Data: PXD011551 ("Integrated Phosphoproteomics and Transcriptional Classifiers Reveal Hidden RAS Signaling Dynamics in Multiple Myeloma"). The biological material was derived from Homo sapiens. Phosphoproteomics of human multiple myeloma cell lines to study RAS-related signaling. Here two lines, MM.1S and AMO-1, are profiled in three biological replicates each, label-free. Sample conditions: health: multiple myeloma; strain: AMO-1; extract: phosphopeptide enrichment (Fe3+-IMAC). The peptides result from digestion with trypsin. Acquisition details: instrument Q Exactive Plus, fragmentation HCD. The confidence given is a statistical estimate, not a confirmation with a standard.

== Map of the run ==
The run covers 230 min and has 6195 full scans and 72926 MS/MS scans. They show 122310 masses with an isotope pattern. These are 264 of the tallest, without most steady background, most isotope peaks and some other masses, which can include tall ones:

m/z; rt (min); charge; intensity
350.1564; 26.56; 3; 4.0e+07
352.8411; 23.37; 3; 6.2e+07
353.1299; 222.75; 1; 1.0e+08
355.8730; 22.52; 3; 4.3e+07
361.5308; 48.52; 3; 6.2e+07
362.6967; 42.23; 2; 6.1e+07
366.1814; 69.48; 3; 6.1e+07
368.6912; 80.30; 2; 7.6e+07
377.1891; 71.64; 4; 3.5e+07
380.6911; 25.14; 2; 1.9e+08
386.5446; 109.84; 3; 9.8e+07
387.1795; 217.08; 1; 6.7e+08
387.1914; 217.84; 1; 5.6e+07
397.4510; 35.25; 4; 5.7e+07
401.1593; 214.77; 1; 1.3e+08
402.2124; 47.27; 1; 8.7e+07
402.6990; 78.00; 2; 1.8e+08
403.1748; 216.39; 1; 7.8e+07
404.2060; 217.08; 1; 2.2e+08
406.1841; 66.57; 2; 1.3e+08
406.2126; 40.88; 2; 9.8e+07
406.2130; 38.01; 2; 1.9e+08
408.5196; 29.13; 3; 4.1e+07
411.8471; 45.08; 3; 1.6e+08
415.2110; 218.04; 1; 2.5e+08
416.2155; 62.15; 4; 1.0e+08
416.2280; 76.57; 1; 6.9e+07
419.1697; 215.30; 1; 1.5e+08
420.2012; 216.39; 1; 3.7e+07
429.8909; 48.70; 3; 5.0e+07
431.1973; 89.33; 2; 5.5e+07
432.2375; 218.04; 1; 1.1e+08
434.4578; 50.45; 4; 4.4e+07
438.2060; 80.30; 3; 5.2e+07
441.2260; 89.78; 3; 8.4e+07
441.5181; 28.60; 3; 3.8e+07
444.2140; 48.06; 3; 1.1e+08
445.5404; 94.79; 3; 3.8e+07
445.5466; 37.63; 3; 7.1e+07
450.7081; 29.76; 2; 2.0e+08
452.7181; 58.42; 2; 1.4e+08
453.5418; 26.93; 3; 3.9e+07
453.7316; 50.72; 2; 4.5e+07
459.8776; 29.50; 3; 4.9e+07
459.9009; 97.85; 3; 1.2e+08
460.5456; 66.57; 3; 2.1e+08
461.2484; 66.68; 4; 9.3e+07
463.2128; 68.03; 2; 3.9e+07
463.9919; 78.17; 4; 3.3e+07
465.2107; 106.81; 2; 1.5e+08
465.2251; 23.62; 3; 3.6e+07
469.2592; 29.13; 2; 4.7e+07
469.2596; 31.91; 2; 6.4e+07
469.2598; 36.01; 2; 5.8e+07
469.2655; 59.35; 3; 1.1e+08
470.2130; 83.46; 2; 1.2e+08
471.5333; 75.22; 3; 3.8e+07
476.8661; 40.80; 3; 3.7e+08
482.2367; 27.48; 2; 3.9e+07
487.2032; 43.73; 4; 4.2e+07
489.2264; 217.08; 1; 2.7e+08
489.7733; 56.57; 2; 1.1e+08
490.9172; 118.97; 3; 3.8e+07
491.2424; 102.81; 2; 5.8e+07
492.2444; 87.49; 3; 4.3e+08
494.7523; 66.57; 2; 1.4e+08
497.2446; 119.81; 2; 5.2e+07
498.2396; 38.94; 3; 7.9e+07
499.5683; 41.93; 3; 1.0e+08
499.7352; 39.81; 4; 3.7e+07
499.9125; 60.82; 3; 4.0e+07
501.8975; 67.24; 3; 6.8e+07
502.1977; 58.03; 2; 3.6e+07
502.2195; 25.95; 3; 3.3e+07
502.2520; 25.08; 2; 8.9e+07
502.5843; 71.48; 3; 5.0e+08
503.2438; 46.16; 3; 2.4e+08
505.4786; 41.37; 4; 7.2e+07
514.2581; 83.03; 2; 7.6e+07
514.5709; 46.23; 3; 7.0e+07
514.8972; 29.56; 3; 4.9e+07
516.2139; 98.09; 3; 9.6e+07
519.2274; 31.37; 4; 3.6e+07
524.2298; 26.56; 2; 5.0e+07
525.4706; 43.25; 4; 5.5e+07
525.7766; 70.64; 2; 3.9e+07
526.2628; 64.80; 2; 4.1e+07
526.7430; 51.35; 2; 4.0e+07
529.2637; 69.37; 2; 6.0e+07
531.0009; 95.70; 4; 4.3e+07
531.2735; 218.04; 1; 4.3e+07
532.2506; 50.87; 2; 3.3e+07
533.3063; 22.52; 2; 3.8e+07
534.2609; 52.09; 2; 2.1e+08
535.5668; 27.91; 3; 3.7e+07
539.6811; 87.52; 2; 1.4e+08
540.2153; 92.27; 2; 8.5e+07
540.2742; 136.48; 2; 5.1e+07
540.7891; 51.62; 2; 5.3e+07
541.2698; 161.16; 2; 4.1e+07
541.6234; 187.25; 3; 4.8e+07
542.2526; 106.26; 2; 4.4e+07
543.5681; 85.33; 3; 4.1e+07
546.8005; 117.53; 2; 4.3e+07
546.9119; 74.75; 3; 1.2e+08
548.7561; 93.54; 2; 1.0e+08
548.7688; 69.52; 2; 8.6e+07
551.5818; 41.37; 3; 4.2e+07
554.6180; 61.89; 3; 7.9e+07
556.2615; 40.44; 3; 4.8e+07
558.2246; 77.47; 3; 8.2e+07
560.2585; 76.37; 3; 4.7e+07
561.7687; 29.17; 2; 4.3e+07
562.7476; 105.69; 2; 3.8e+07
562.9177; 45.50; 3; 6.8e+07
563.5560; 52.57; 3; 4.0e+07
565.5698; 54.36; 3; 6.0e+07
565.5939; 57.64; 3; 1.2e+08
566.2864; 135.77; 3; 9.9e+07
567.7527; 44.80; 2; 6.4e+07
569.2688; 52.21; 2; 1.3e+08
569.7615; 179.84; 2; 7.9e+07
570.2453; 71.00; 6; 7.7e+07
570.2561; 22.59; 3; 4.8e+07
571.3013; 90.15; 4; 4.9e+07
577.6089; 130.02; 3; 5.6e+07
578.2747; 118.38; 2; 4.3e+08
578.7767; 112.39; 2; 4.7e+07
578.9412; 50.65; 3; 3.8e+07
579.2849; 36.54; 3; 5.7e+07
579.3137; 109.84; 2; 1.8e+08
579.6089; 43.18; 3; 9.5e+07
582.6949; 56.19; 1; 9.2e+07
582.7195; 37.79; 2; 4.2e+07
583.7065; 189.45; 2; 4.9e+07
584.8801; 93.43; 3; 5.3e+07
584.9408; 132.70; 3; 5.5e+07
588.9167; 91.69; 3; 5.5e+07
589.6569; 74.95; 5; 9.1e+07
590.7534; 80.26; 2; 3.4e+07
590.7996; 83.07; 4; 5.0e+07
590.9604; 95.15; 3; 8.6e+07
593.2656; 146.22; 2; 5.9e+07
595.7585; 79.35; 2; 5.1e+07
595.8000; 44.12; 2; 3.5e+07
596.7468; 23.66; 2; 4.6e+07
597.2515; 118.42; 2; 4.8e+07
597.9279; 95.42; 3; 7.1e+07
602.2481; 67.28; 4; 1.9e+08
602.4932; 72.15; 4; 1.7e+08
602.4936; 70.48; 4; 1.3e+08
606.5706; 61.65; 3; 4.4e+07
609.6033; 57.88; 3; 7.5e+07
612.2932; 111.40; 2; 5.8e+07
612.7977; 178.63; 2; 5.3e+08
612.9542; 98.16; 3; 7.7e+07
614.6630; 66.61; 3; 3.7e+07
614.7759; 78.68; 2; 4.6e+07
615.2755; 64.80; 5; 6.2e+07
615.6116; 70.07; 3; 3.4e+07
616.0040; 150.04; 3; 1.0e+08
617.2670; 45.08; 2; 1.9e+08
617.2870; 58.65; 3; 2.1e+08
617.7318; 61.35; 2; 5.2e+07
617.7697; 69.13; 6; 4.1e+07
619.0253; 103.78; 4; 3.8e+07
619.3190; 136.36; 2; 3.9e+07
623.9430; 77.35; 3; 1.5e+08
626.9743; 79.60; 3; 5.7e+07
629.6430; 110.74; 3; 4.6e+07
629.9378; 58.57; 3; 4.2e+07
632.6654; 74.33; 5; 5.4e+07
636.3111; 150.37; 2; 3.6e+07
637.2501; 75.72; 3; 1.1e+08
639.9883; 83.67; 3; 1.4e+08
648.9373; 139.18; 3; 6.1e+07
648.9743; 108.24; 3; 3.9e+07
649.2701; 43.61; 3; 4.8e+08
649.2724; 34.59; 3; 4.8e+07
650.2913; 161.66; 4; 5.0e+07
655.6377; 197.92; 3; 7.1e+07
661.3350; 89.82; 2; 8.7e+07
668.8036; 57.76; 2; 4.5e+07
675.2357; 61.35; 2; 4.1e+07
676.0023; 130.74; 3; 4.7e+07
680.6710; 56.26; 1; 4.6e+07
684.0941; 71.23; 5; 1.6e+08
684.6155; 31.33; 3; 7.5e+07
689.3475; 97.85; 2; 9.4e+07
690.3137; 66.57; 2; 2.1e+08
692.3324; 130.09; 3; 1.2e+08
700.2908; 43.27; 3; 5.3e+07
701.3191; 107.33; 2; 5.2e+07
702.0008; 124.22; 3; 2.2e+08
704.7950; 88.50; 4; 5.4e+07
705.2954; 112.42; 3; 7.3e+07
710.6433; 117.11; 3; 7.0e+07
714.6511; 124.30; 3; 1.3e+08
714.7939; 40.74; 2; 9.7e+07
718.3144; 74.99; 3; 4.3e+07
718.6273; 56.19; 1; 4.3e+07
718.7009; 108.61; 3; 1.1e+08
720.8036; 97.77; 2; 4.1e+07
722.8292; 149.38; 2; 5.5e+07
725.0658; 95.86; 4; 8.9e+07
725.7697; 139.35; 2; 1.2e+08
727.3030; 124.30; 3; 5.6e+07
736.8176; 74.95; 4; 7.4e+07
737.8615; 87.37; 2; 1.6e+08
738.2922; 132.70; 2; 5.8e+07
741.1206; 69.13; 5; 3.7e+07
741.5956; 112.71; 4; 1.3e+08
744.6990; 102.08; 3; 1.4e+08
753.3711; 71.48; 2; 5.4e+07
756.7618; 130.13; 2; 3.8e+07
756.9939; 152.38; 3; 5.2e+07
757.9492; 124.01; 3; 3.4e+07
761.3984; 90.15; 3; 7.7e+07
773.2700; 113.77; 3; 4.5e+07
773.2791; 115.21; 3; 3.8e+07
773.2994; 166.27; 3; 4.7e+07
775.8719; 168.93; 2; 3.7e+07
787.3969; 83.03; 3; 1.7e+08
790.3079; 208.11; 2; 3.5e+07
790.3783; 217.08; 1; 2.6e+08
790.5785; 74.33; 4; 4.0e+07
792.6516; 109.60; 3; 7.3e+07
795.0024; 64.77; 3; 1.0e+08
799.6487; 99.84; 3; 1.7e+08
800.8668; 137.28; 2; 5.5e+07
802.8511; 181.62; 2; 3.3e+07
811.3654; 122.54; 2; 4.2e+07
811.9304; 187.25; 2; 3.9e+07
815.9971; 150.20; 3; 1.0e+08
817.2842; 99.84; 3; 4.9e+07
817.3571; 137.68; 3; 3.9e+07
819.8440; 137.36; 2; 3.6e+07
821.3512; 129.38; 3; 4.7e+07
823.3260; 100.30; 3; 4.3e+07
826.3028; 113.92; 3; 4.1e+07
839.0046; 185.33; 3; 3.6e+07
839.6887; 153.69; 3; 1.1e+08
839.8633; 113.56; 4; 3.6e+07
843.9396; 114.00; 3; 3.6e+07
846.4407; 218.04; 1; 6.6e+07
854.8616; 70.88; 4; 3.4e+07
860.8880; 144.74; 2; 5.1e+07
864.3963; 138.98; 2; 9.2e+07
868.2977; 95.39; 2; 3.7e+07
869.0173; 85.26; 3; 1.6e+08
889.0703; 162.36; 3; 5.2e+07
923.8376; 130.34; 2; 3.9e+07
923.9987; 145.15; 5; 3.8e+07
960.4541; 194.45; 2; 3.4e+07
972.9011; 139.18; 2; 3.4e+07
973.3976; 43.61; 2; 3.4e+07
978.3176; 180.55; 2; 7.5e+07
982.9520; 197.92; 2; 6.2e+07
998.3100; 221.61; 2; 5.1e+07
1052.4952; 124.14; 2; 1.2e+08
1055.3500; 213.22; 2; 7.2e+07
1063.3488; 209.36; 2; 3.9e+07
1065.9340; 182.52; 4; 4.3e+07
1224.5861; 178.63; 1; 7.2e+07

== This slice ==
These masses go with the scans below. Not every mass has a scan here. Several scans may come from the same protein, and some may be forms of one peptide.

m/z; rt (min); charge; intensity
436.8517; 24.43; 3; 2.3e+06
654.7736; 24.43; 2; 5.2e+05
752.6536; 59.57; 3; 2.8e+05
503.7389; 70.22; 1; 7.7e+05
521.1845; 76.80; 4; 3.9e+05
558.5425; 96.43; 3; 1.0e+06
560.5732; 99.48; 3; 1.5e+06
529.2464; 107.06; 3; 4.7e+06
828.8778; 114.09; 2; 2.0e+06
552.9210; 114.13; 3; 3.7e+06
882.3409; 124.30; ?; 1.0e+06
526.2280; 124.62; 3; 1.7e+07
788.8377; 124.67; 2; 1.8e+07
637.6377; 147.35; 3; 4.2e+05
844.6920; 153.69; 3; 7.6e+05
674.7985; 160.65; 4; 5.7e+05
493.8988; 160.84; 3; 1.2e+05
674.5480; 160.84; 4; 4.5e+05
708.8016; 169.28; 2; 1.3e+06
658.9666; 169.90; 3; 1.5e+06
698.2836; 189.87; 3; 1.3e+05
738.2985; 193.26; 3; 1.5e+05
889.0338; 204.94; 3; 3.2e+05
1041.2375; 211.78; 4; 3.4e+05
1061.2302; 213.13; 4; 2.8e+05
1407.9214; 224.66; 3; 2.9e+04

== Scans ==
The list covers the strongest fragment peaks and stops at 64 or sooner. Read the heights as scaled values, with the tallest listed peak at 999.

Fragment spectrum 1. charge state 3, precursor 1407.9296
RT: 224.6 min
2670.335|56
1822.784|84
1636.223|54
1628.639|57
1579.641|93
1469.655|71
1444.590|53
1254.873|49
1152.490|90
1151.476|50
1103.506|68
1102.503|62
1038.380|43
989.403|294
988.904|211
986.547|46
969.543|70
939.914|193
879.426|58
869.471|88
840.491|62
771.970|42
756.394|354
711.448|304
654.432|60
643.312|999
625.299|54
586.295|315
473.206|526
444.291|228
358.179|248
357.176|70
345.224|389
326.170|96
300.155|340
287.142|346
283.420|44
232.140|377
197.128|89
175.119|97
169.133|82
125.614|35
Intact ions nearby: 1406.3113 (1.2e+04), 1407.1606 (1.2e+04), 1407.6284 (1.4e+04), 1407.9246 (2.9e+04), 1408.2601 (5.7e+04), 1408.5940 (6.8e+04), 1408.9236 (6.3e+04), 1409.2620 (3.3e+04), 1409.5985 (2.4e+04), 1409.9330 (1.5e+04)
Peptide call: no confident match

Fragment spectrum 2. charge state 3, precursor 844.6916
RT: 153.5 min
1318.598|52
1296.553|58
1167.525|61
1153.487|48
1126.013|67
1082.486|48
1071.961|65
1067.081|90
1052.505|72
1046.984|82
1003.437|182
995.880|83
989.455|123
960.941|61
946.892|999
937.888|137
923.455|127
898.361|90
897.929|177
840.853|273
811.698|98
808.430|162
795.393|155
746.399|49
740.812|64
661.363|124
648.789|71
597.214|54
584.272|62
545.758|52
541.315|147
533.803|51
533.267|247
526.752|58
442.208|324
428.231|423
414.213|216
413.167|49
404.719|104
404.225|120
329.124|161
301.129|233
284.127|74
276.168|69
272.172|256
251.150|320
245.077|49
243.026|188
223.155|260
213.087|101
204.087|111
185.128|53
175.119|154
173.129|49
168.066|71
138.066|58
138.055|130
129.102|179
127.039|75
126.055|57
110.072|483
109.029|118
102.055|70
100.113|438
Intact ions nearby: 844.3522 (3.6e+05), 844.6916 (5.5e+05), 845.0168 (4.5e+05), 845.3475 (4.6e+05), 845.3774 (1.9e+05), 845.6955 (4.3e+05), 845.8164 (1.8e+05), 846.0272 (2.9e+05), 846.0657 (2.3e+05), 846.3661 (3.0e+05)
Peptide call: no reliable match

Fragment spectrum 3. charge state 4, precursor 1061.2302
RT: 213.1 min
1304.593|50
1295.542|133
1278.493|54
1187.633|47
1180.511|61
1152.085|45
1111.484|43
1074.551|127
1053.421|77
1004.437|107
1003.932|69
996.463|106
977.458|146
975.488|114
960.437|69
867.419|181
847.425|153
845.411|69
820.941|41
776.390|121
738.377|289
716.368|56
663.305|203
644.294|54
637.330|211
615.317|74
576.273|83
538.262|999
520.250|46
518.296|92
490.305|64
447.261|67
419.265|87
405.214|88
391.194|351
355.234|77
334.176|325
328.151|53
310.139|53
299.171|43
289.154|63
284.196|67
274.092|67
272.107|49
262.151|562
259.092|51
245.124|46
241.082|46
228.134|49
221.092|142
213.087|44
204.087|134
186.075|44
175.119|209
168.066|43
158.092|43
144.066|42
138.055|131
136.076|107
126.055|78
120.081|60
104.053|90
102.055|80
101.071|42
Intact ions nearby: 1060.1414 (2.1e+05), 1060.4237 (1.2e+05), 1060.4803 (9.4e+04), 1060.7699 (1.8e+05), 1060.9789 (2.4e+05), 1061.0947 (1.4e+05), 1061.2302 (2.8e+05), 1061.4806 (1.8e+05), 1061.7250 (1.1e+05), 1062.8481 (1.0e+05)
Peptide call: AASEQQADTSGGDS[+79.9663]PKDES[+79.9663]KPPFSYAQLIVQAISSAQDR via the M+2 peak
Certainty: very weak
Next best: AASEQQADTS[+79.9663]GGDS[+79.9663]PKDESKPPFSYAQLIVQAISSAQDR via the M+2 peak [very weak]; AAS[+79.9663]EQQADTSGGDS[+79.9663]PKDESKPPFSYAQLIVQAISSAQDR via the M+2 peak [very weak]; AASEQQADTSGGDS[+79.9663]PKDESKPPFS[+79.9663]YAQLIVQAISSAQDR via the M+2 peak [very weak]
The peaks do not settle the modification site.
Labelled peaks, taking the likeliest candidate: {"175.12": "y1+", "663.31": "y6+", "847.43": "y8+", "1074.55": "y10+", "776.39": "y7+", "975.49": "y9+", "136.08": "imm Y", "576.27": "y5+", "102.06": "imm E", "120.08": "imm F", "1187.63": "y11+", "245.12": "y4++", "158.09": "y1-NH3+", "101.07": "imm Q"}

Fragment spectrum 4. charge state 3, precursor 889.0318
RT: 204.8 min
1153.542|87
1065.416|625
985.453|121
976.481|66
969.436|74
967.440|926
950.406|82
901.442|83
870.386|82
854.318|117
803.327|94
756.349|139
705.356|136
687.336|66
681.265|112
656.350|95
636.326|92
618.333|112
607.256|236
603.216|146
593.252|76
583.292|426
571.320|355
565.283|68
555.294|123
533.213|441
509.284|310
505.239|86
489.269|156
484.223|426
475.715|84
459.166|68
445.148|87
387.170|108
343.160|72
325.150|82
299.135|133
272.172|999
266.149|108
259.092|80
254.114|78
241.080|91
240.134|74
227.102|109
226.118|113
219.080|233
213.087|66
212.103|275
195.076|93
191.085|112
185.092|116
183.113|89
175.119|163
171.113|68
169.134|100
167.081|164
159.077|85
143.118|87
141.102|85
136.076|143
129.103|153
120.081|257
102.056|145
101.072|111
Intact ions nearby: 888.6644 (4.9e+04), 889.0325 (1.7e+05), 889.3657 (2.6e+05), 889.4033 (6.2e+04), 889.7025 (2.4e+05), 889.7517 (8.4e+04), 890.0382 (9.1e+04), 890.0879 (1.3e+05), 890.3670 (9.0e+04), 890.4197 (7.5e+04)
Peptide call: SMVS[+79.9663]PVPS[+79.9663]PTGTISVPNSC[+57.0215]PAS[+79.9663]PR
Certainty: weak
Next best: SMVS[+79.9663]PVPSPTGT[+79.9663]ISVPNSC[+57.0215]PAS[+79.9663]PR [very weak]; SMVS[+79.9663]PVPSPT[+79.9663]GTISVPNSC[+57.0215]PAS[+79.9663]PR [very weak]
The peaks do not settle the modification site.
Labelled peaks, taking the likeliest candidate: {"272.17": "y2+", "967.44": "y9-H3PO4+", "1065.42": "y9+", "533.21": "y9++", "583.29": "b6-H3PO4+", "484.22": "b5-H3PO4+", "509.28": "y5-H3PO4+", "212.10": "int(PN)", "607.26": "y5+", "219.08": "b2+", "175.12": "y1+", "756.35": "y7-H3PO4+", "299.14": "int(PNS)", "854.32": "y7+", "681.27": "b6+", "191.09": "a2+", "387.17": "b4-H3PO4+", "1153.54": "y11-H3PO4+", "159.08": "int(TG)", "870.39": "y8-H3PO4+", "459.17": "int(PNSC[+57.0215])"}

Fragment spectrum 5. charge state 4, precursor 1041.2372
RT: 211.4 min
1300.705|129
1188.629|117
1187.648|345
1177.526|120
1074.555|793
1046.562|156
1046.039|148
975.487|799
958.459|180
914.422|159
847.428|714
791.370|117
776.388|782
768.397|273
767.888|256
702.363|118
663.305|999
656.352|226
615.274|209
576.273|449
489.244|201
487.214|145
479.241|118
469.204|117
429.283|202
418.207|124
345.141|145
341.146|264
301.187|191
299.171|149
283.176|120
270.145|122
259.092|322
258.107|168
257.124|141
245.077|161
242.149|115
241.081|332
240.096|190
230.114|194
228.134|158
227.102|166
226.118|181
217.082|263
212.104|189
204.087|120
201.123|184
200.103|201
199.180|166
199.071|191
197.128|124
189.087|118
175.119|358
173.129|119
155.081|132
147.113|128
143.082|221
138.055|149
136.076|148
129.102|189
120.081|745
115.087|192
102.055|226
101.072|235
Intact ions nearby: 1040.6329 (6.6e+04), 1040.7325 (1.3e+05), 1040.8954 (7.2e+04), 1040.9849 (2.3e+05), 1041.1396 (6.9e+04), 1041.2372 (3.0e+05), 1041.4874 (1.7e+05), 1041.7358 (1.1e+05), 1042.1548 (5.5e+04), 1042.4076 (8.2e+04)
Peptide call: AASEQQADTSGGDS[+79.9663]PKDESKPPFSYAQLIVQAISSAQDR via the M+2 peak
Certainty: weak
Next best: AASEQQADTS[+79.9663]GGDSPKDESKPPFSYAQLIVQAISSAQDR via the M+2 peak [very weak]; AASEQQADTSGGDSPKDES[+79.9663]KPPFSYAQLIVQAISSAQDR via the M+2 peak [very weak]; AASEQQADT[+79.9663]SGGDSPKDESKPPFSYAQLIVQAISSAQDR via the M+2 peak [very weak]
The peaks do not settle the modification site.
Labelled peaks, taking the likeliest candidate: {"663.31": "y6+", "975.49": "y9+", "1074.56": "y10+", "776.39": "y7+", "120.08": "imm F", "847.43": "y8+", "576.27": "y5+", "175.12": "y1+", "1187.65": "y11+", "341.15": "b4-H2O+", "217.08": "int(SE)", "101.07": "imm Q", "102.06": "imm E", "143.08": "b2+", "615.27": "b6+", "200.10": "int(QA)", "489.24": "y4+", "230.11": "b3+", "115.09": "a2+", "199.07": "int(SE-H2O)", "240.10": "int(EQ-H2O)", "212.10": "b3-H2O+", "201.12": "int(IS)", "958.46": "y9-NH3+", "258.11": "int(EQ)", "245.08": "int(DE)", "228.13": "int(VQ)", "299.17": "int(VQA)", "136.08": "imm Y", "1046.04": "y19++", "487.21": "b5+", "345.14": "int(SEQ)", "257.12": "int(QQ)", "418.21": "y3+", "173.13": "int(IS-CO)", "189.09": "int(TS)", "479.24": "y9-H2O++", "469.20": "b5-H2O+", "242.15": "int(QL)"}

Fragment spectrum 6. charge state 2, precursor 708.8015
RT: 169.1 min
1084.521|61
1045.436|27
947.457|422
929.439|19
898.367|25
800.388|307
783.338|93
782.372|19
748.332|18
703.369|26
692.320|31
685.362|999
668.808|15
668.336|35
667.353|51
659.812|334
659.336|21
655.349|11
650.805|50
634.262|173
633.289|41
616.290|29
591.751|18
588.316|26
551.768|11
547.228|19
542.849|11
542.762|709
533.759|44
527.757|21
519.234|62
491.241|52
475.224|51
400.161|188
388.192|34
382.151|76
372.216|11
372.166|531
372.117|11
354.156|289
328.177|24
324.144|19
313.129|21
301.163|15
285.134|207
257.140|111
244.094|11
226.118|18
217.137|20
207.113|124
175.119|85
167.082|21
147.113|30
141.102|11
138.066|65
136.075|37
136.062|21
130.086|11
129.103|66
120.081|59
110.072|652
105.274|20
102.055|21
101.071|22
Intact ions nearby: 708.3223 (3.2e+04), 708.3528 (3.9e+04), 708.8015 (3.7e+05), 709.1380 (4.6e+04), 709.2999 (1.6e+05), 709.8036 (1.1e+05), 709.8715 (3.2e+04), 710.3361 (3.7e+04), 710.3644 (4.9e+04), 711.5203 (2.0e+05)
Peptide call: SFHFDPLSSGS[+79.9663]R
Certainty: weak
Next best: SFHFDPLSS[+79.9663]GSR [very weak]; SFHFDPLS[+79.9663]SGSR [very weak]
The peaks do not settle the modification site.
Labelled peaks, taking the likeliest candidate: {"685.36": "y7-H3PO4+", "542.76": "y10-H3PO4++", "110.07": "imm H", "372.17": "b3+", "947.46": "y9-H3PO4+", "659.81": "parent-H3PO4++", "800.39": "y8-H3PO4+", "354.16": "b3-H2O+", "285.13": "int(FH)", "400.16": "int(HFD)", "634.26": "b5+", "207.11": "a2+", "257.14": "int(FH-CO)", "783.34": "y7+", "175.12": "y1+", "519.23": "b4+", "1084.52": "y10-H3PO4+", "120.08": "imm F", "491.24": "a4+", "475.22": "y5-H3PO4+", "388.19": "y4-H3PO4+", "616.29": "y11-H3PO4++", "1045.44": "y9+", "898.37": "y8+", "547.23": "int(FHFD)", "591.75": "y10++", "301.16": "y3-H3PO4+"}

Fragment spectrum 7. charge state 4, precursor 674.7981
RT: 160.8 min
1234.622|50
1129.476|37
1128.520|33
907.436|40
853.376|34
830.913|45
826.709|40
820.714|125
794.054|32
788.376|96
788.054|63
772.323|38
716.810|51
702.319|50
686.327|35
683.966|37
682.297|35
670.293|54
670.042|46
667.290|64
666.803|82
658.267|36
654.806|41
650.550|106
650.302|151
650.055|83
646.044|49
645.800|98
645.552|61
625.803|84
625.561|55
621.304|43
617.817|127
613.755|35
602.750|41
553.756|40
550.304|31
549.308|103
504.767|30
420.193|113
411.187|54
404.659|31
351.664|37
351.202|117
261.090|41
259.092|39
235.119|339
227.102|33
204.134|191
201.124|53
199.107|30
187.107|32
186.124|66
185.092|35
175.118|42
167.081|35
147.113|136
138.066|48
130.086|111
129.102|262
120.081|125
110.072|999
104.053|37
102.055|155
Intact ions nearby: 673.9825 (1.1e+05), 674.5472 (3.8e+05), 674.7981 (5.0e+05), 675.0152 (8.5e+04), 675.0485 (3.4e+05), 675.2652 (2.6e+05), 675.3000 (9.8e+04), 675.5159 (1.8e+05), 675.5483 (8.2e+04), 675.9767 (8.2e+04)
Peptide call: HPSYRS[+79.9663]EPSLEPESFRS[+79.9663]PTFGK via the M+1 peak
Certainty: very weak
Next best: HPS[+79.9663]YRSEPSLEPESFRS[+79.9663]PTFGK via the M+1 peak [very weak]; HPSYRS[+79.9663]EPSLEPES[+79.9663]FRSPTFGK via the M+1 peak [very weak]; HPS[+79.9663]YRSEPSLEPES[+79.9663]FRSPTFGK via the M+1 peak [very weak]
The peaks do not settle the modification site.
Labelled peaks, taking the likeliest candidate: {"110.07": "imm H", "235.12": "b2+", "129.10": "y1-H2O+", "204.13": "y2+", "102.06": "imm E", "650.30": "parent-H3PO4++++ M+1", "147.11": "y1+", "617.82": "y11-H3PO4++", "120.08": "imm F", "351.20": "y3+", "420.19": "b7-H3PO4++", "130.09": "y1-NH3+", "650.55": "parent-H3PO4++++ M+2", "549.31": "y5+", "650.06": "parent-H3PO4++++", "666.80": "y11++", "186.12": "y2-H2O+", "670.29": "parent-NH3++++", "201.12": "int(SL)", "1234.62": "y11-H3PO4+", "670.04": "parent-H2O++++", "830.91": "y15-H3PO4++", "553.76": "y9++", "185.09": "int(PS)", "167.08": "int(PS-H2O)", "853.38": "y21+++", "227.10": "int(EP)", "187.11": "y2-NH3+", "404.66": "b6++", "504.77": "y9-H3PO4++", "199.11": "int(PT)"}

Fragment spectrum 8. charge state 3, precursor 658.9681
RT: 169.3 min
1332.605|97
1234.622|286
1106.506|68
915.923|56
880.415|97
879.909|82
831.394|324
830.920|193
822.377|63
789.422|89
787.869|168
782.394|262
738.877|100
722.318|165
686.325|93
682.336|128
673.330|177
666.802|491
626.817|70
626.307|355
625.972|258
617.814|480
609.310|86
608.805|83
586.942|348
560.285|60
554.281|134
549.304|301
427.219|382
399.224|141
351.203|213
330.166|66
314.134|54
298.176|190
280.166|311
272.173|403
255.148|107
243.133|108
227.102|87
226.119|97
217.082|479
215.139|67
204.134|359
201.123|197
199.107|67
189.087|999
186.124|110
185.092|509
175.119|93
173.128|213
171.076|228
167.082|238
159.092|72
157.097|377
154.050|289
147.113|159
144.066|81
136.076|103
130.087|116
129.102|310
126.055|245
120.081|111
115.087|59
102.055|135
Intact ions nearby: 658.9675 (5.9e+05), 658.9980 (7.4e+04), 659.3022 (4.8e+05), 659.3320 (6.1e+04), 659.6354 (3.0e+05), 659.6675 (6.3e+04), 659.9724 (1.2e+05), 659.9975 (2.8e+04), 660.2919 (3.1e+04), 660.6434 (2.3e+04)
Peptide call: SEPSLEPESFRS[+79.9663]PTFGK
Certainty: moderate
Next best: SEPSLEPES[+79.9663]FRSPTFGK [very weak]
The peaks do not settle the modification site.
Labelled peaks, taking the likeliest candidate: {"189.09": "a2+", "185.09": "int(PS)", "666.80": "y11++", "617.81": "y11-H3PO4++", "217.08": "b2+", "427.22": "int(EPSL)", "157.10": "int(PS-CO)", "204.13": "y2+", "626.31": "parent-H3PO4+++", "586.94": "y15+++", "280.17": "int(PSL-H2O)", "129.10": "y1-H2O+", "549.30": "y5+", "1234.62": "y11-H3PO4+", "782.39": "y14-H3PO4++", "167.08": "int(PS-H2O)", "351.20": "y3+", "173.13": "int(SL-CO)", "201.12": "int(SL)", "830.92": "y15-H3PO4++", "298.18": "int(PSL)", "787.87": "y13++", "722.32": "y12-H2O++", "147.11": "y1+", "102.06": "imm E", "682.34": "y12-H3PO4++", "130.09": "y1-NH3+", "120.08": "imm F", "186.12": "y2-H2O+", "243.13": "int(LE)", "738.88": "y13-H3PO4++", "880.42": "y15++ M+1", "1332.61": "y11+", "227.10": "int(EP)", "879.91": "y15++", "1106.51": "y9+", "199.11": "int(PT)", "215.14": "int(LE-CO)", "330.17": "int(SLE)", "822.38": "y14-H2O++", "314.13": "b3+"}

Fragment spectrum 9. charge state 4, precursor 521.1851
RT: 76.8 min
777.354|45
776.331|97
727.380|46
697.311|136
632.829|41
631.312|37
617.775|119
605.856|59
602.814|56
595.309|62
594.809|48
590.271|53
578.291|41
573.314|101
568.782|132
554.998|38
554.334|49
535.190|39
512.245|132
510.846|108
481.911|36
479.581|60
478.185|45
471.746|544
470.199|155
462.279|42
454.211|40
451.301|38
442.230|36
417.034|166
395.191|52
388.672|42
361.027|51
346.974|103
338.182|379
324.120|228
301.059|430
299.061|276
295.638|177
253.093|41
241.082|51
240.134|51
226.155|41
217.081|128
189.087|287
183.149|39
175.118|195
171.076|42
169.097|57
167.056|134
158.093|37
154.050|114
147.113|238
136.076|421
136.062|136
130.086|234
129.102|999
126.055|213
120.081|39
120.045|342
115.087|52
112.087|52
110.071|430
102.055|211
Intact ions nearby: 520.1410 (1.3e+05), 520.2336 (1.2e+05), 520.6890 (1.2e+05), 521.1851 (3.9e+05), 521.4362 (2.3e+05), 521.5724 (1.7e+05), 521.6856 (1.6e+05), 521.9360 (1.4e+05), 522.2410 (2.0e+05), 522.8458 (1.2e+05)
Peptide call: SEDGYHS[+79.9663]DGDYGEHDYR
Certainty: weak
Next best: SEDGY[+79.9663]HSDGDYGEHDYR [very weak]
The peaks do not settle the modification site.
Labelled peaks, taking the likeliest candidate: {"110.07": "imm H", "136.08": "imm Y", "338.18": "y2+", "189.09": "a2+", "102.06": "imm E", "175.12": "y1+", "295.64": "y4++", "470.20": "y7++", "217.08": "b2+", "510.85": "y12+++", "776.33": "y6+", "590.27": "y4+", "112.09": "imm R-NH3", "388.67": "y6++", "158.09": "y1-NH3+"}

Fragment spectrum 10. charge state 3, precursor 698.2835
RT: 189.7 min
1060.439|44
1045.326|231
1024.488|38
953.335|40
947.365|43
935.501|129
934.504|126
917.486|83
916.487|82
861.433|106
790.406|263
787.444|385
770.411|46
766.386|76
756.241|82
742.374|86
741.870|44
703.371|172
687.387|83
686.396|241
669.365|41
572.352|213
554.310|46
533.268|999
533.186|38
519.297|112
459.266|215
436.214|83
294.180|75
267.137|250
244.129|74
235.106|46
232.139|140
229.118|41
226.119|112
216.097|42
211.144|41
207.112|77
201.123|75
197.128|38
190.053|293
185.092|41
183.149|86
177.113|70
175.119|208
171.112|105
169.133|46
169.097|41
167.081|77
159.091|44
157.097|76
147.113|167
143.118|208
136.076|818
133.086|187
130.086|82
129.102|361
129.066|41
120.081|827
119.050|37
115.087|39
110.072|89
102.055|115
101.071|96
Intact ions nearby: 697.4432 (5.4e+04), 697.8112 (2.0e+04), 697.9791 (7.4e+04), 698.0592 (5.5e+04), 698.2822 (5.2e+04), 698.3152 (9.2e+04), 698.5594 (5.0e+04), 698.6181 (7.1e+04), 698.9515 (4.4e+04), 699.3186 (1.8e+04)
Peptide call: S[+79.9663]SSMSS[+79.9663]LTGAYASGIPSSSR
Certainty: very weak
Next best: S[+79.9663]SSMS[+79.9663]SLTGAYASGIPSSSR [very weak]; S[+79.9663]S[+79.9663]SMSSLTGAYASGIPSSSR [very weak]; S[+79.9663]SS[+79.9663]MSSLTGAYASGIPSSSR [very weak]
The peaks do not settle the modification site.
Labelled peaks, taking the likeliest candidate: {"533.27": "y5+", "136.08": "imm Y", "790.41": "y8+", "267.14": "y5++", "175.12": "y1+", "703.37": "y7+", "861.43": "y9+", "436.21": "y4+", "216.10": "int(ASG)"}

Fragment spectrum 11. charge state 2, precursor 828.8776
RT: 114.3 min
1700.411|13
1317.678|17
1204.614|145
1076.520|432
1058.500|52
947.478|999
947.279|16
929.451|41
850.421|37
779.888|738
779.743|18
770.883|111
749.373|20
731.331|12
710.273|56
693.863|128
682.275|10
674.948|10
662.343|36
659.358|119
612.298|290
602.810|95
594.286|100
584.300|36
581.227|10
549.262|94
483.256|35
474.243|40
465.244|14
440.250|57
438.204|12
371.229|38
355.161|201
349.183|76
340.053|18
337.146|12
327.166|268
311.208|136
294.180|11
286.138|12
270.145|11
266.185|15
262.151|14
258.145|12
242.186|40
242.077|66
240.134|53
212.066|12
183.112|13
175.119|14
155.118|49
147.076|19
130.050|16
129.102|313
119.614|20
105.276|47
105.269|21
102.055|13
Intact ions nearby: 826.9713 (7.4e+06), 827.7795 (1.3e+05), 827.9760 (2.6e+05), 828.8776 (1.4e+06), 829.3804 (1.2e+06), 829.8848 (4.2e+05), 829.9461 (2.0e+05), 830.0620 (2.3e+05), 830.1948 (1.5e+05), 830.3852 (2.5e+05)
Peptide call: GDS[+79.9663]LKEPTSIAESSR
Certainty: very strong
Next best: -
Labelled peaks: {"947.48": "y9+", "779.89": "parent-H3PO4++", "1076.52": "y10+", "612.30": "b6-H3PO4+", "355.16": "b4-H3PO4+", "1204.61": "y11+", "693.86": "y13-H3PO4++", "659.36": "y12++", "602.81": "y11++", "549.26": "y5+", "349.18": "y3+", "242.08": "b3-H3PO4+", "710.27": "b6+", "240.13": "int(KE-H2O)", "1058.50": "y10-H2O+", "474.24": "y9++", "242.19": "int(LK)", "371.23": "int(LKE)", "850.42": "y8+", "662.34": "y6+", "483.26": "b5-H3PO4+", "749.37": "y7+", "340.05": "b3+", "465.24": "y9-H2O++", "262.15": "y2+", "175.12": "y1+", "102.06": "imm E", "258.15": "int(KE)", "286.14": "int(PTS)", "682.28": "a6+", "581.23": "b5+"}

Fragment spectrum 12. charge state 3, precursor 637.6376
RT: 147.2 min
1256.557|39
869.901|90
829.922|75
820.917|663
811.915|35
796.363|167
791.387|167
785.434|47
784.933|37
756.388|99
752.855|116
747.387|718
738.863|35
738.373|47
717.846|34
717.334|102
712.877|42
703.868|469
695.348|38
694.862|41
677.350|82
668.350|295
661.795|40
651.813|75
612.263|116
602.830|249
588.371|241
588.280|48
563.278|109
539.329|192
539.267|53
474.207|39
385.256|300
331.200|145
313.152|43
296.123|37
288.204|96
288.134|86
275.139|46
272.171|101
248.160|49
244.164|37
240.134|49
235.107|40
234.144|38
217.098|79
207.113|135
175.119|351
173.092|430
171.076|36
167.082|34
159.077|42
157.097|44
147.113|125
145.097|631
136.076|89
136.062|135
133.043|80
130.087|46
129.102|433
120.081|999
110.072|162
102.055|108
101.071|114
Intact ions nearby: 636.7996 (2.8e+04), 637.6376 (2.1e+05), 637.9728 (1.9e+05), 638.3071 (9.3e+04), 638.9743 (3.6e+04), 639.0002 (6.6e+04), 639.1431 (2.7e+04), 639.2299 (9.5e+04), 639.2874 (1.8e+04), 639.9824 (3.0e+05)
Peptide call: TAFSAMTQNPRPGS[+79.9663]PLR
Certainty: strong
Next best: TAFSAMT[+79.9663]QNPRPGSPLR [very weak]
The peaks do not settle the modification site.
Labelled peaks, taking the likeliest candidate: {"120.08": "imm F", "747.39": "y14-H3PO4++", "820.92": "y15-H3PO4++", "145.10": "a2+", "703.87": "y13-H3PO4++", "173.09": "b2+", "175.12": "y1+", "385.26": "y3+", "668.35": "y12-H3PO4++", "602.83": "y11-H3PO4++", "796.36": "y14++", "207.11": "int(FS-CO)", "752.86": "y13++", "101.07": "imm Q", "717.33": "y12++", "288.20": "y2+", "869.90": "y15++", "217.10": "int(FS-H2O)", "651.81": "b12++", "159.08": "int(SA)", "235.11": "int(FS)"}

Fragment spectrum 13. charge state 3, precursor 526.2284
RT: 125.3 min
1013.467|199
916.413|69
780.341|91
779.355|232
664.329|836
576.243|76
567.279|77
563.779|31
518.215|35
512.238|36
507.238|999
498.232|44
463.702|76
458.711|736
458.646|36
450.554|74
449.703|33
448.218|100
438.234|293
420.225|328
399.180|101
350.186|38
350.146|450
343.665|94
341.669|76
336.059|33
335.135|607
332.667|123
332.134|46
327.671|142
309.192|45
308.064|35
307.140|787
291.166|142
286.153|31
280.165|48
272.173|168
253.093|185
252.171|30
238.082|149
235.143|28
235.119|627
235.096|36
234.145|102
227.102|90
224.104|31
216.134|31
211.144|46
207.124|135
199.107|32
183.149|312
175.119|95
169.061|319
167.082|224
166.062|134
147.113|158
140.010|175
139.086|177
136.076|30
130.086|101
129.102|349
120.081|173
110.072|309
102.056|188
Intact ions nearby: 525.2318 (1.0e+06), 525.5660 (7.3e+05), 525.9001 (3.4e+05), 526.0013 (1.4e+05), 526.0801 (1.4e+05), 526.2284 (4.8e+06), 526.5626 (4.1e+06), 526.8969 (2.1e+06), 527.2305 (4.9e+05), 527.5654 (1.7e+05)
Peptide call: EGS[+79.9663]PIPHDPEFGSK
Certainty: very strong
Next best: -
Labelled peaks: {"507.24": "y9++", "664.33": "y6+", "458.71": "y8++", "235.12": "int(PH)", "350.15": "int(PHD)", "129.10": "y1-H2O+", "420.23": "y4-H2O+", "169.06": "b2-H2O+", "183.15": "int(PI-CO)", "110.07": "imm H", "438.23": "y4+", "779.36": "y7+", "1013.47": "y9+", "102.06": "a1+", "253.09": "int(HD)", "120.08": "imm F", "147.11": "y1+", "291.17": "y3+", "207.12": "int(PH-CO)", "332.67": "y6++", "234.15": "y2+", "130.09": "y1-NH3+", "227.10": "int(PE)", "567.28": "y5+", "576.24": "int(PHDPE)", "916.41": "y8+", "211.14": "int(PI)", "498.23": "y9-H2O++", "336.06": "b3-H2O+", "449.70": "y8-H2O++", "199.11": "int(PE-CO)", "563.78": "y10++", "216.13": "y2-H2O+"}

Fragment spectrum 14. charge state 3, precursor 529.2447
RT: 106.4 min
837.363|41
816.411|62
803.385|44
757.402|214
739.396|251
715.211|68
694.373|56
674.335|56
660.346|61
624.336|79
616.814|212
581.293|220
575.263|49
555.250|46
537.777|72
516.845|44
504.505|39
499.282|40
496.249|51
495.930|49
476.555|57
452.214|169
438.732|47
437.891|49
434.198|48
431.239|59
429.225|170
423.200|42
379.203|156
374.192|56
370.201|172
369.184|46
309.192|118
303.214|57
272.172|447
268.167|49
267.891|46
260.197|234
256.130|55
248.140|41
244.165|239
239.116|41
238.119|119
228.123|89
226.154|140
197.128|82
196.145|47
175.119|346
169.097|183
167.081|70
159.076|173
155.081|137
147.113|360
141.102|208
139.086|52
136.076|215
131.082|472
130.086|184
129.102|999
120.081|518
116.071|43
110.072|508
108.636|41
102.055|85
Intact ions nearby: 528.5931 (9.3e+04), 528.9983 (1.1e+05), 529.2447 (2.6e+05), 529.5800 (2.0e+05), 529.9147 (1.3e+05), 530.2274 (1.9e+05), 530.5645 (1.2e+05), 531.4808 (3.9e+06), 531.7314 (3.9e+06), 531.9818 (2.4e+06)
Peptide call: SAPASPTHPGLMS[+79.9663]PR
Certainty: moderate
Next best: SAPASPT[+79.9663]HPGLMSPR [very weak]; SAPAS[+79.9663]PTHPGLMSPR [very weak]
The peaks do not settle the modification site.
Labelled peaks, taking the likeliest candidate: {"110.07": "imm H", "131.08": "a2+", "272.17": "y2+", "175.12": "y1+", "739.40": "y7-H3PO4+", "581.29": "y11-H3PO4++", "616.81": "y12-H3PO4++", "159.08": "b2+", "370.20": "y7-H3PO4++", "452.21": "b10++", "238.12": "b3-H2O+", "537.78": "y10-H3PO4++", "476.56": "y13+++", "256.13": "b3+", "268.17": "int(PGL)", "438.73": "y8-H3PO4++", "423.20": "int(SPTH)", "837.36": "y7+"}

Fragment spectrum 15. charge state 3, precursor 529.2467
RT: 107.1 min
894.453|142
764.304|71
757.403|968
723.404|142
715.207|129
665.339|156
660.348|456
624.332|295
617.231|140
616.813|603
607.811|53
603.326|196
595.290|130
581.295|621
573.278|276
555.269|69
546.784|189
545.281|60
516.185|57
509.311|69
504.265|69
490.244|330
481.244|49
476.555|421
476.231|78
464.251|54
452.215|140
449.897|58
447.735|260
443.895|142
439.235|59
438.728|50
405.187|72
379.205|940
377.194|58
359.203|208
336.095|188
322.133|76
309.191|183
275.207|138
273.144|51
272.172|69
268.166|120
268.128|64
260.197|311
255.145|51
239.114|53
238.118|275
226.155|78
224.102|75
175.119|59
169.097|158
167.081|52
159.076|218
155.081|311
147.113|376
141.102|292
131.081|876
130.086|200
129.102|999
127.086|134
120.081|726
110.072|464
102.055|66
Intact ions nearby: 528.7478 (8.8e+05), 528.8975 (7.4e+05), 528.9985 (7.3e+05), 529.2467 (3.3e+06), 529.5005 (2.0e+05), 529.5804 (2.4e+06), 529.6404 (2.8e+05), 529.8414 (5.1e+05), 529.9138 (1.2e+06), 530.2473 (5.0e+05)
Peptide call: SAPAS[+79.9663]PTHPGLMSPR
Certainty: very strong
Next best: -
Labelled peaks: {"757.40": "y7+", "379.21": "y7++", "131.08": "a2+", "581.30": "y11-H3PO4++", "616.81": "y12-H3PO4++", "110.07": "imm H", "660.35": "y6+", "476.56": "y13+++", "490.24": "y4+", "155.08": "int(PG)", "141.10": "int(AP-CO)", "238.12": "b3-H2O+", "447.74": "y8++", "159.08": "b2+", "359.20": "y3+", "603.33": "y5+", "546.78": "y10++", "336.10": "int(PAS[+79.9663])", "169.10": "int(AP)", "665.34": "y13-H3PO4++", "894.45": "y8+", "127.09": "int(PG-CO)", "268.17": "int(PGL)", "272.17": "y2+", "175.12": "y1+", "239.11": "int(TH)", "255.15": "y2-NH3+", "438.73": "y8-H2O++"}

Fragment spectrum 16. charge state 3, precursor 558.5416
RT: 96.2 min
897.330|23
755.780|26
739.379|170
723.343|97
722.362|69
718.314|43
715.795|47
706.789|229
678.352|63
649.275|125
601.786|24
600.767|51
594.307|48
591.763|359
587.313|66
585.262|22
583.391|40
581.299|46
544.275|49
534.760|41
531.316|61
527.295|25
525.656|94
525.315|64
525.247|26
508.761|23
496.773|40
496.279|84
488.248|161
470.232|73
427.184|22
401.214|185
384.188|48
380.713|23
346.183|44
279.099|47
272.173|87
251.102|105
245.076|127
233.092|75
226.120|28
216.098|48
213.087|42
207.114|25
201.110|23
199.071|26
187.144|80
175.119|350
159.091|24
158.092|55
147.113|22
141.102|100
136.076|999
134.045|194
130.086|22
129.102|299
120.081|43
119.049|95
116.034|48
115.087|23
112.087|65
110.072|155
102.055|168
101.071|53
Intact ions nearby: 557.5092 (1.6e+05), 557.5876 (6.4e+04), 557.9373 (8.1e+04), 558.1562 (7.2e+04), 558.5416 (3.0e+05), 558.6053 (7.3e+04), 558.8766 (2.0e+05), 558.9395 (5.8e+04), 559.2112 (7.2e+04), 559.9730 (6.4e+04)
Peptide call: YDDYRDYDS[+79.9663]PER
Certainty: very strong
Next best: -
Labelled peaks: {"136.08": "imm Y", "591.76": "y9-H3PO4++", "175.12": "y1+", "706.79": "y11-H3PO4++", "401.21": "y3+", "102.06": "imm E", "649.28": "y10-H3PO4++", "251.10": "a2+", "470.23": "y4-H3PO4+", "112.09": "imm R-NH3", "158.09": "y1-NH3+", "384.19": "y3-NH3+", "279.10": "b2+", "755.78": "y11++", "201.11": "y3++", "585.26": "y5-H3PO4+"}

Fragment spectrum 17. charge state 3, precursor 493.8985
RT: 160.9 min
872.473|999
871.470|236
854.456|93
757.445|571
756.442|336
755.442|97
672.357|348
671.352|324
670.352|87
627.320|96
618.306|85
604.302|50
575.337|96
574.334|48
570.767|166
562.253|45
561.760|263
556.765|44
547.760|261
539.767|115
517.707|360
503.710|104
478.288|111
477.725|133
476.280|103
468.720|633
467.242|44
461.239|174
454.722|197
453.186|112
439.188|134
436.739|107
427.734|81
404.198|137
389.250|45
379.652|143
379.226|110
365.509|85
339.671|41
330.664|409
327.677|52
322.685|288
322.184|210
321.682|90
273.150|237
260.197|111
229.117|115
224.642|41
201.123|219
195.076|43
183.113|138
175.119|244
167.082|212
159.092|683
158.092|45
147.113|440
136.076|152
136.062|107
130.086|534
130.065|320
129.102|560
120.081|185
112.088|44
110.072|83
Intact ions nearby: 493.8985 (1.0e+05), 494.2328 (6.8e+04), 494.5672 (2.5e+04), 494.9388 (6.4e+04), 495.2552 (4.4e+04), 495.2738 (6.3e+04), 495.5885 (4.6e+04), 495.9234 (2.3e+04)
Peptide call: RRYS[+79.9663]DFEWLK
Certainty: very strong
Next best: -
Labelled peaks: {"159.09": "imm W", "468.72": "b7-H3PO4++", "129.10": "y1-H2O+", "130.09": "y1-NH3+", "147.11": "y1+", "330.66": "b5-H3PO4++", "517.71": "b7++", "561.76": "b8-H3PO4++", "273.15": "b4-H3PO4++", "120.08": "imm F", "461.24": "parent-H3PO4+++", "136.08": "imm Y", "379.65": "b5++", "404.20": "b6-H3PO4++", "453.19": "b6++", "260.20": "y2+", "618.31": "b9-H3PO4++", "112.09": "imm R-NH3"}

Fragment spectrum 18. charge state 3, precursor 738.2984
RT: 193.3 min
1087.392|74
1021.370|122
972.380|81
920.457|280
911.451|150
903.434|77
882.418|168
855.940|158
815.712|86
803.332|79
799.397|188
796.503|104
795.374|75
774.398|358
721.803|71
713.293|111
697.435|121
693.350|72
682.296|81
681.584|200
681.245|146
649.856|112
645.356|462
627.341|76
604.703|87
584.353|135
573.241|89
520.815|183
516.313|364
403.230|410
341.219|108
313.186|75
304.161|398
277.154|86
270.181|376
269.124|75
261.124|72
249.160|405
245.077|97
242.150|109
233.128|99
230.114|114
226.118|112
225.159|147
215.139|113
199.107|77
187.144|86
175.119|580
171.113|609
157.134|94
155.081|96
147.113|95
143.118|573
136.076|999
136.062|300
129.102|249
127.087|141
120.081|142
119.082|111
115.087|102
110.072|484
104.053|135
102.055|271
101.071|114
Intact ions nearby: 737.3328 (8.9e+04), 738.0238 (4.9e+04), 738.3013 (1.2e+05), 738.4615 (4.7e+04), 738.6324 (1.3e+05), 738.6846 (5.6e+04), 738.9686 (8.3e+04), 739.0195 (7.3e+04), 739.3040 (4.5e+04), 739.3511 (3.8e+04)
Peptide call: GLVAAYS[+79.9663]GDS[+79.9663]DNEEELVER
Certainty: moderate
Next best: GLVAAY[+79.9663]S[+79.9663]GDSDNEEELVER [very weak]; GLVAAY[+79.9663]SGDS[+79.9663]DNEEELVER [very weak]
The peaks do not settle the modification site.
Labelled peaks, taking the likeliest candidate: {"136.08": "imm Y", "171.11": "b2+", "175.12": "y1+", "143.12": "a2+", "645.36": "y5+", "403.23": "y3+", "304.16": "y2+", "270.18": "b3+", "516.31": "y4+", "774.40": "y6+", "102.06": "imm E", "242.15": "int(VAA)", "341.22": "b4+", "903.43": "y7+", "627.34": "y5-H2O+"}

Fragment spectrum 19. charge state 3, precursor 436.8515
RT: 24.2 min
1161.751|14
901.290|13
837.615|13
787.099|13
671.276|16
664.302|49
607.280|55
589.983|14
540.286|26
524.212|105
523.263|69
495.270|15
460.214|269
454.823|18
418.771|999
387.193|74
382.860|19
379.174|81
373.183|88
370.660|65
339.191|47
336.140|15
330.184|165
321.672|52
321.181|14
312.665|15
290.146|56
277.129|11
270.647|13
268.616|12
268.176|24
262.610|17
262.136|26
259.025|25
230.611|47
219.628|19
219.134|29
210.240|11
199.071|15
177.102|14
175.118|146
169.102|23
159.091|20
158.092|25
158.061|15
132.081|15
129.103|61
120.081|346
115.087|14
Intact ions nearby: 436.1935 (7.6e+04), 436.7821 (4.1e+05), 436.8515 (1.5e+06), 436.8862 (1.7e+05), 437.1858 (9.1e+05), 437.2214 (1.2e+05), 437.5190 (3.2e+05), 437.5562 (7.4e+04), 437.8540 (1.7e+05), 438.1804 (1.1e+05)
Peptide call: KRS[+79.9663]EGFSM[+15.9949]DR
Certainty: strong
Next best: -
Labelled peaks: {"120.08": "imm F", "460.21": "y4-CH4SO+", "175.12": "y1+", "524.21": "y4+", "373.18": "y3-CH4SO+", "290.15": "y2+", "607.28": "y5-CH4SO+", "664.30": "y6-CH4SO+", "230.61": "y4-CH4SO++", "540.29": "b5-H3PO4+", "158.09": "y1-NH3+", "268.18": "b2-NH3+", "262.61": "y4++", "671.28": "y5+", "336.14": "y5++", "270.65": "b5-H3PO4++"}

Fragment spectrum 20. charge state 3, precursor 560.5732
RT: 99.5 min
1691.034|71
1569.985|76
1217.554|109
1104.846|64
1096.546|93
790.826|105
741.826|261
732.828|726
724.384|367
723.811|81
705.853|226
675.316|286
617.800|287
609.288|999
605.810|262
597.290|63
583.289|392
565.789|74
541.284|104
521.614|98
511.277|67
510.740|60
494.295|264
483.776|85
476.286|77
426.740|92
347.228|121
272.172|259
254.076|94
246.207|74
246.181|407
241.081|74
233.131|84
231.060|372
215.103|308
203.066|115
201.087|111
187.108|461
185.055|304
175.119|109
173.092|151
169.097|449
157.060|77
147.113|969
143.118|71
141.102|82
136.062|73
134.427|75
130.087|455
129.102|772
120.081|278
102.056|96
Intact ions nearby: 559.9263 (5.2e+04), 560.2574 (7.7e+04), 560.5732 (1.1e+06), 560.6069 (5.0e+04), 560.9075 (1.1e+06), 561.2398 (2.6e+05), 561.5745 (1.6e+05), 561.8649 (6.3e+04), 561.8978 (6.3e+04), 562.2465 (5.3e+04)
Peptide call: VDDSS[+79.9663]EDKTEFTVK
Certainty: strong
Next best: VDDS[+79.9663]SEDKTEFTVK [very weak]
The peaks do not settle the modification site.
Labelled peaks, taking the likeliest candidate: {"147.11": "y1+", "129.10": "y1-H2O+", "187.11": "a2+", "130.09": "y1-NH3+", "246.18": "y2+", "583.29": "y10-H3PO4++", "724.38": "y6+", "215.10": "b2+", "120.08": "imm F", "494.30": "y4+", "741.83": "y13-H3PO4++", "347.23": "y3+", "790.83": "y13++", "102.06": "imm E", "1096.55": "y9+", "426.74": "y7++", "476.29": "y4-H2O+"}

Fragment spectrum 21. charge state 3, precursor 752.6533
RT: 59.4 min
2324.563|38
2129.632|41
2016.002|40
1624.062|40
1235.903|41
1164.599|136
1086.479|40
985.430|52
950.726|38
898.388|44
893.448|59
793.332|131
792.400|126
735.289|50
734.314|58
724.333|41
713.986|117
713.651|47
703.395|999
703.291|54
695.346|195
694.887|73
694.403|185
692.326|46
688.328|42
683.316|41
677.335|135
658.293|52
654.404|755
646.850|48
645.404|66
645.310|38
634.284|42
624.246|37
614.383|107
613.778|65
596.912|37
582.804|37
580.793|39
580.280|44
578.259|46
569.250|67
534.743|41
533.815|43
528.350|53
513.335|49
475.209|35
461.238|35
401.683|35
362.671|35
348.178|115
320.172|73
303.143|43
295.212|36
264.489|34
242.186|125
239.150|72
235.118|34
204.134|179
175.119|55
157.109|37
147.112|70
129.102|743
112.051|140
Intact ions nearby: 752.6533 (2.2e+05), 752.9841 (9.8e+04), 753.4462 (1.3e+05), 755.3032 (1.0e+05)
Peptide call: YRPGYSSSSTSAAM[+15.9949]PHS[+79.9663]SSAK via the M+1 peak
Certainty: very weak
Next best: YRPGYSSSSTSAAM[+15.9949]PHSS[+79.9663]SAK via the M+1 peak [very weak]; YRPGYSSSSTSAAM[+15.9949]PHSSS[+79.9663]AK via the M+1 peak [very weak]
The peaks do not settle the modification site.
Labelled peaks, taking the likeliest candidate: {"129.10": "y1-H2O+", "695.35": "y7-H3PO4+", "793.33": "y7+", "348.18": "y7-H3PO4++", "320.17": "b2+", "147.11": "y1+", "613.78": "b12-H2O++", "985.43": "b9+", "658.29": "b13++", "578.26": "b11-H2O++", "898.39": "b8+", "303.14": "b2-NH3+", "724.33": "b6+", "534.74": "b10-H2O++", "1086.48": "b10+", "461.24": "y5-H3PO4+", "362.67": "b6++"}

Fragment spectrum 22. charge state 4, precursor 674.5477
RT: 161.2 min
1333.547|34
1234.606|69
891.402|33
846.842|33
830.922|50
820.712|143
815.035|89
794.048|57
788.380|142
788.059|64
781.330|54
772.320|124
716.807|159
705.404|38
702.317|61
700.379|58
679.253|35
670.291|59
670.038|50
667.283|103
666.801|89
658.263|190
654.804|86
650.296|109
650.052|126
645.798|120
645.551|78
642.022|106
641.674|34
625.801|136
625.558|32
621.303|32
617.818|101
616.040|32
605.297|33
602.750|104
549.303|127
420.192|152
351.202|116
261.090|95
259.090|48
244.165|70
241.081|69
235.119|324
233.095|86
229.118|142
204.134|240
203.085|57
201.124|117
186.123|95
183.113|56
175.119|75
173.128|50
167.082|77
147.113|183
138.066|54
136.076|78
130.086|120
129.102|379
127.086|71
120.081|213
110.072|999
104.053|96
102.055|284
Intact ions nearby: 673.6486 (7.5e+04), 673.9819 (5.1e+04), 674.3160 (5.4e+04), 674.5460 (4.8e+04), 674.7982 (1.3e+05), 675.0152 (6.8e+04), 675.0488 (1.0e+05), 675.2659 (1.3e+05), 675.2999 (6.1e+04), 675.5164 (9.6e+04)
Peptide call: HPSYRS[+79.9663]EPSLEPESFRS[+79.9663]PTFGK
Certainty: weak
Next best: HPS[+79.9663]YRSEPSLEPESFRS[+79.9663]PTFGK [very weak]; HPSYRS[+79.9663]EPSLEPES[+79.9663]FRSPTFGK [very weak]; HPS[+79.9663]YRSEPSLEPES[+79.9663]FRSPTFGK [very weak]
The peaks do not settle the modification site.
Labelled peaks, taking the likeliest candidate: {"110.07": "imm H", "129.10": "y1-H2O+", "235.12": "b2+", "102.06": "imm E", "204.13": "y2+", "120.08": "imm F", "147.11": "y1+", "420.19": "b7-H3PO4++", "549.30": "y5+", "650.05": "parent-H3PO4++++", "130.09": "y1-NH3+", "201.12": "int(SL)", "351.20": "y3+", "617.82": "y11-H3PO4++", "186.12": "y2-H2O+", "666.80": "y11++", "136.08": "imm Y", "670.29": "parent-NH3++++", "183.11": "int(SL-H2O)", "173.13": "int(SL-CO)", "830.92": "y15-H3PO4++", "670.04": "parent-H2O++++"}

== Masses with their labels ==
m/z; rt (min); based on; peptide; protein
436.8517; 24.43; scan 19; KRS[+79.9663]EGFSM[+15.9949]DR; HDGFL2
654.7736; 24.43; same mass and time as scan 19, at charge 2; KRS[+79.9663]EGFSM[+15.9949]DR; HDGFL2
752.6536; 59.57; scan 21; YRPGYSSSSTSAAM[+15.9949]PHS[+79.9663]SSAK via the M+1 peak (site uncertain); ZDHHC5
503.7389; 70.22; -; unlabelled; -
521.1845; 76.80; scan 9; SEDGYHS[+79.9663]DGDYGEHDYR (site uncertain); RBM5
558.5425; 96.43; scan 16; YDDYRDYDS[+79.9663]PER; RBM5
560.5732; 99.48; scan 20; VDDSS[+79.9663]EDKTEFTVK (site uncertain); AARS1
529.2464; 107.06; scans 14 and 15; SAPAS[+79.9663]PTHPGLMSPR; FOXK1
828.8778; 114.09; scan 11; GDS[+79.9663]LKEPTSIAESSR; ZDHHC5
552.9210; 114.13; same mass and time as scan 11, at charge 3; GDS[+79.9663]LKEPTSIAESSR; ZDHHC5
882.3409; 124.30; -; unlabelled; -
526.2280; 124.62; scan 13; EGS[+79.9663]PIPHDPEFGSK; FOXK1
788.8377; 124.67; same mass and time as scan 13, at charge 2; EGS[+79.9663]PIPHDPEFGSK; FOXK1
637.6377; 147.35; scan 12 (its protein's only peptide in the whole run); TAFSAMTQNPRPGS[+79.9663]PLR (site uncertain); REV3L (rests on one peptide)
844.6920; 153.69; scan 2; unlabelled; -
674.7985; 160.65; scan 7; HPSYRS[+79.9663]EPSLEPESFRS[+79.9663]PTFGK via the M+1 peak (site uncertain); ZDHHC5
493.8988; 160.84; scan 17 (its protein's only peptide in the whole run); RRYS[+79.9663]DFEWLK; SNX12 (rests on one peptide)
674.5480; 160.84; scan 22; HPSYRS[+79.9663]EPSLEPESFRS[+79.9663]PTFGK (site uncertain); ZDHHC5
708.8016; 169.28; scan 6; SFHFDPLSSGS[+79.9663]R (site uncertain); ZDHHC5
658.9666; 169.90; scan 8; SEPSLEPESFRS[+79.9663]PTFGK (site uncertain); ZDHHC5
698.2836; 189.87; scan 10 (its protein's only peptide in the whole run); S[+79.9663]SSMSS[+79.9663]LTGAYASGIPSSSR (only a guess); POM121, if the peptide is right (rests on one peptide)
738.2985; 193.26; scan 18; GLVAAYS[+79.9663]GDS[+79.9663]DNEEELVER (site uncertain); RBM5
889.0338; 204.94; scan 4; SMVS[+79.9663]PVPS[+79.9663]PTGTISVPNSC[+57.0215]PAS[+79.9663]PR (uncertain); FOXK1, if the peptide is right
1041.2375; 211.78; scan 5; AASEQQADTSGGDS[+79.9663]PKDESKPPFSYAQLIVQAISSAQDR via the M+2 peak (site uncertain); FOXK1
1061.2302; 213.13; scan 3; AASEQQADTSGGDS[+79.9663]PKDES[+79.9663]KPPFSYAQLIVQAISSAQDR via the M+2 peak (only a guess); FOXK1, if the peptide is right
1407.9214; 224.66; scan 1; unlabelled; -

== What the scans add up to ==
- Scans 5, 13, 14 and 15: 3 peptides of Forkhead box protein K1 (FOXK1, P85037). These scans cover residues 286-324, 416-430 and 443-456 of its 733 residues. Scans 3 and 4 may belong here too.
- Scans 6, 7, 8, 11, 21 and 22: 5 peptides of Palmitoyltransferase ZDHHC5 (ZDHHC5, Q9C0B5). These scans cover residues 354-374 and 378-426 of its 715 residues.
- Scans 9, 16 and 18: 3 peptides of RNA-binding protein 5 (RBM5, P52756). These scans cover residues 51-62, 72-88 and 615-633 of its 815 residues.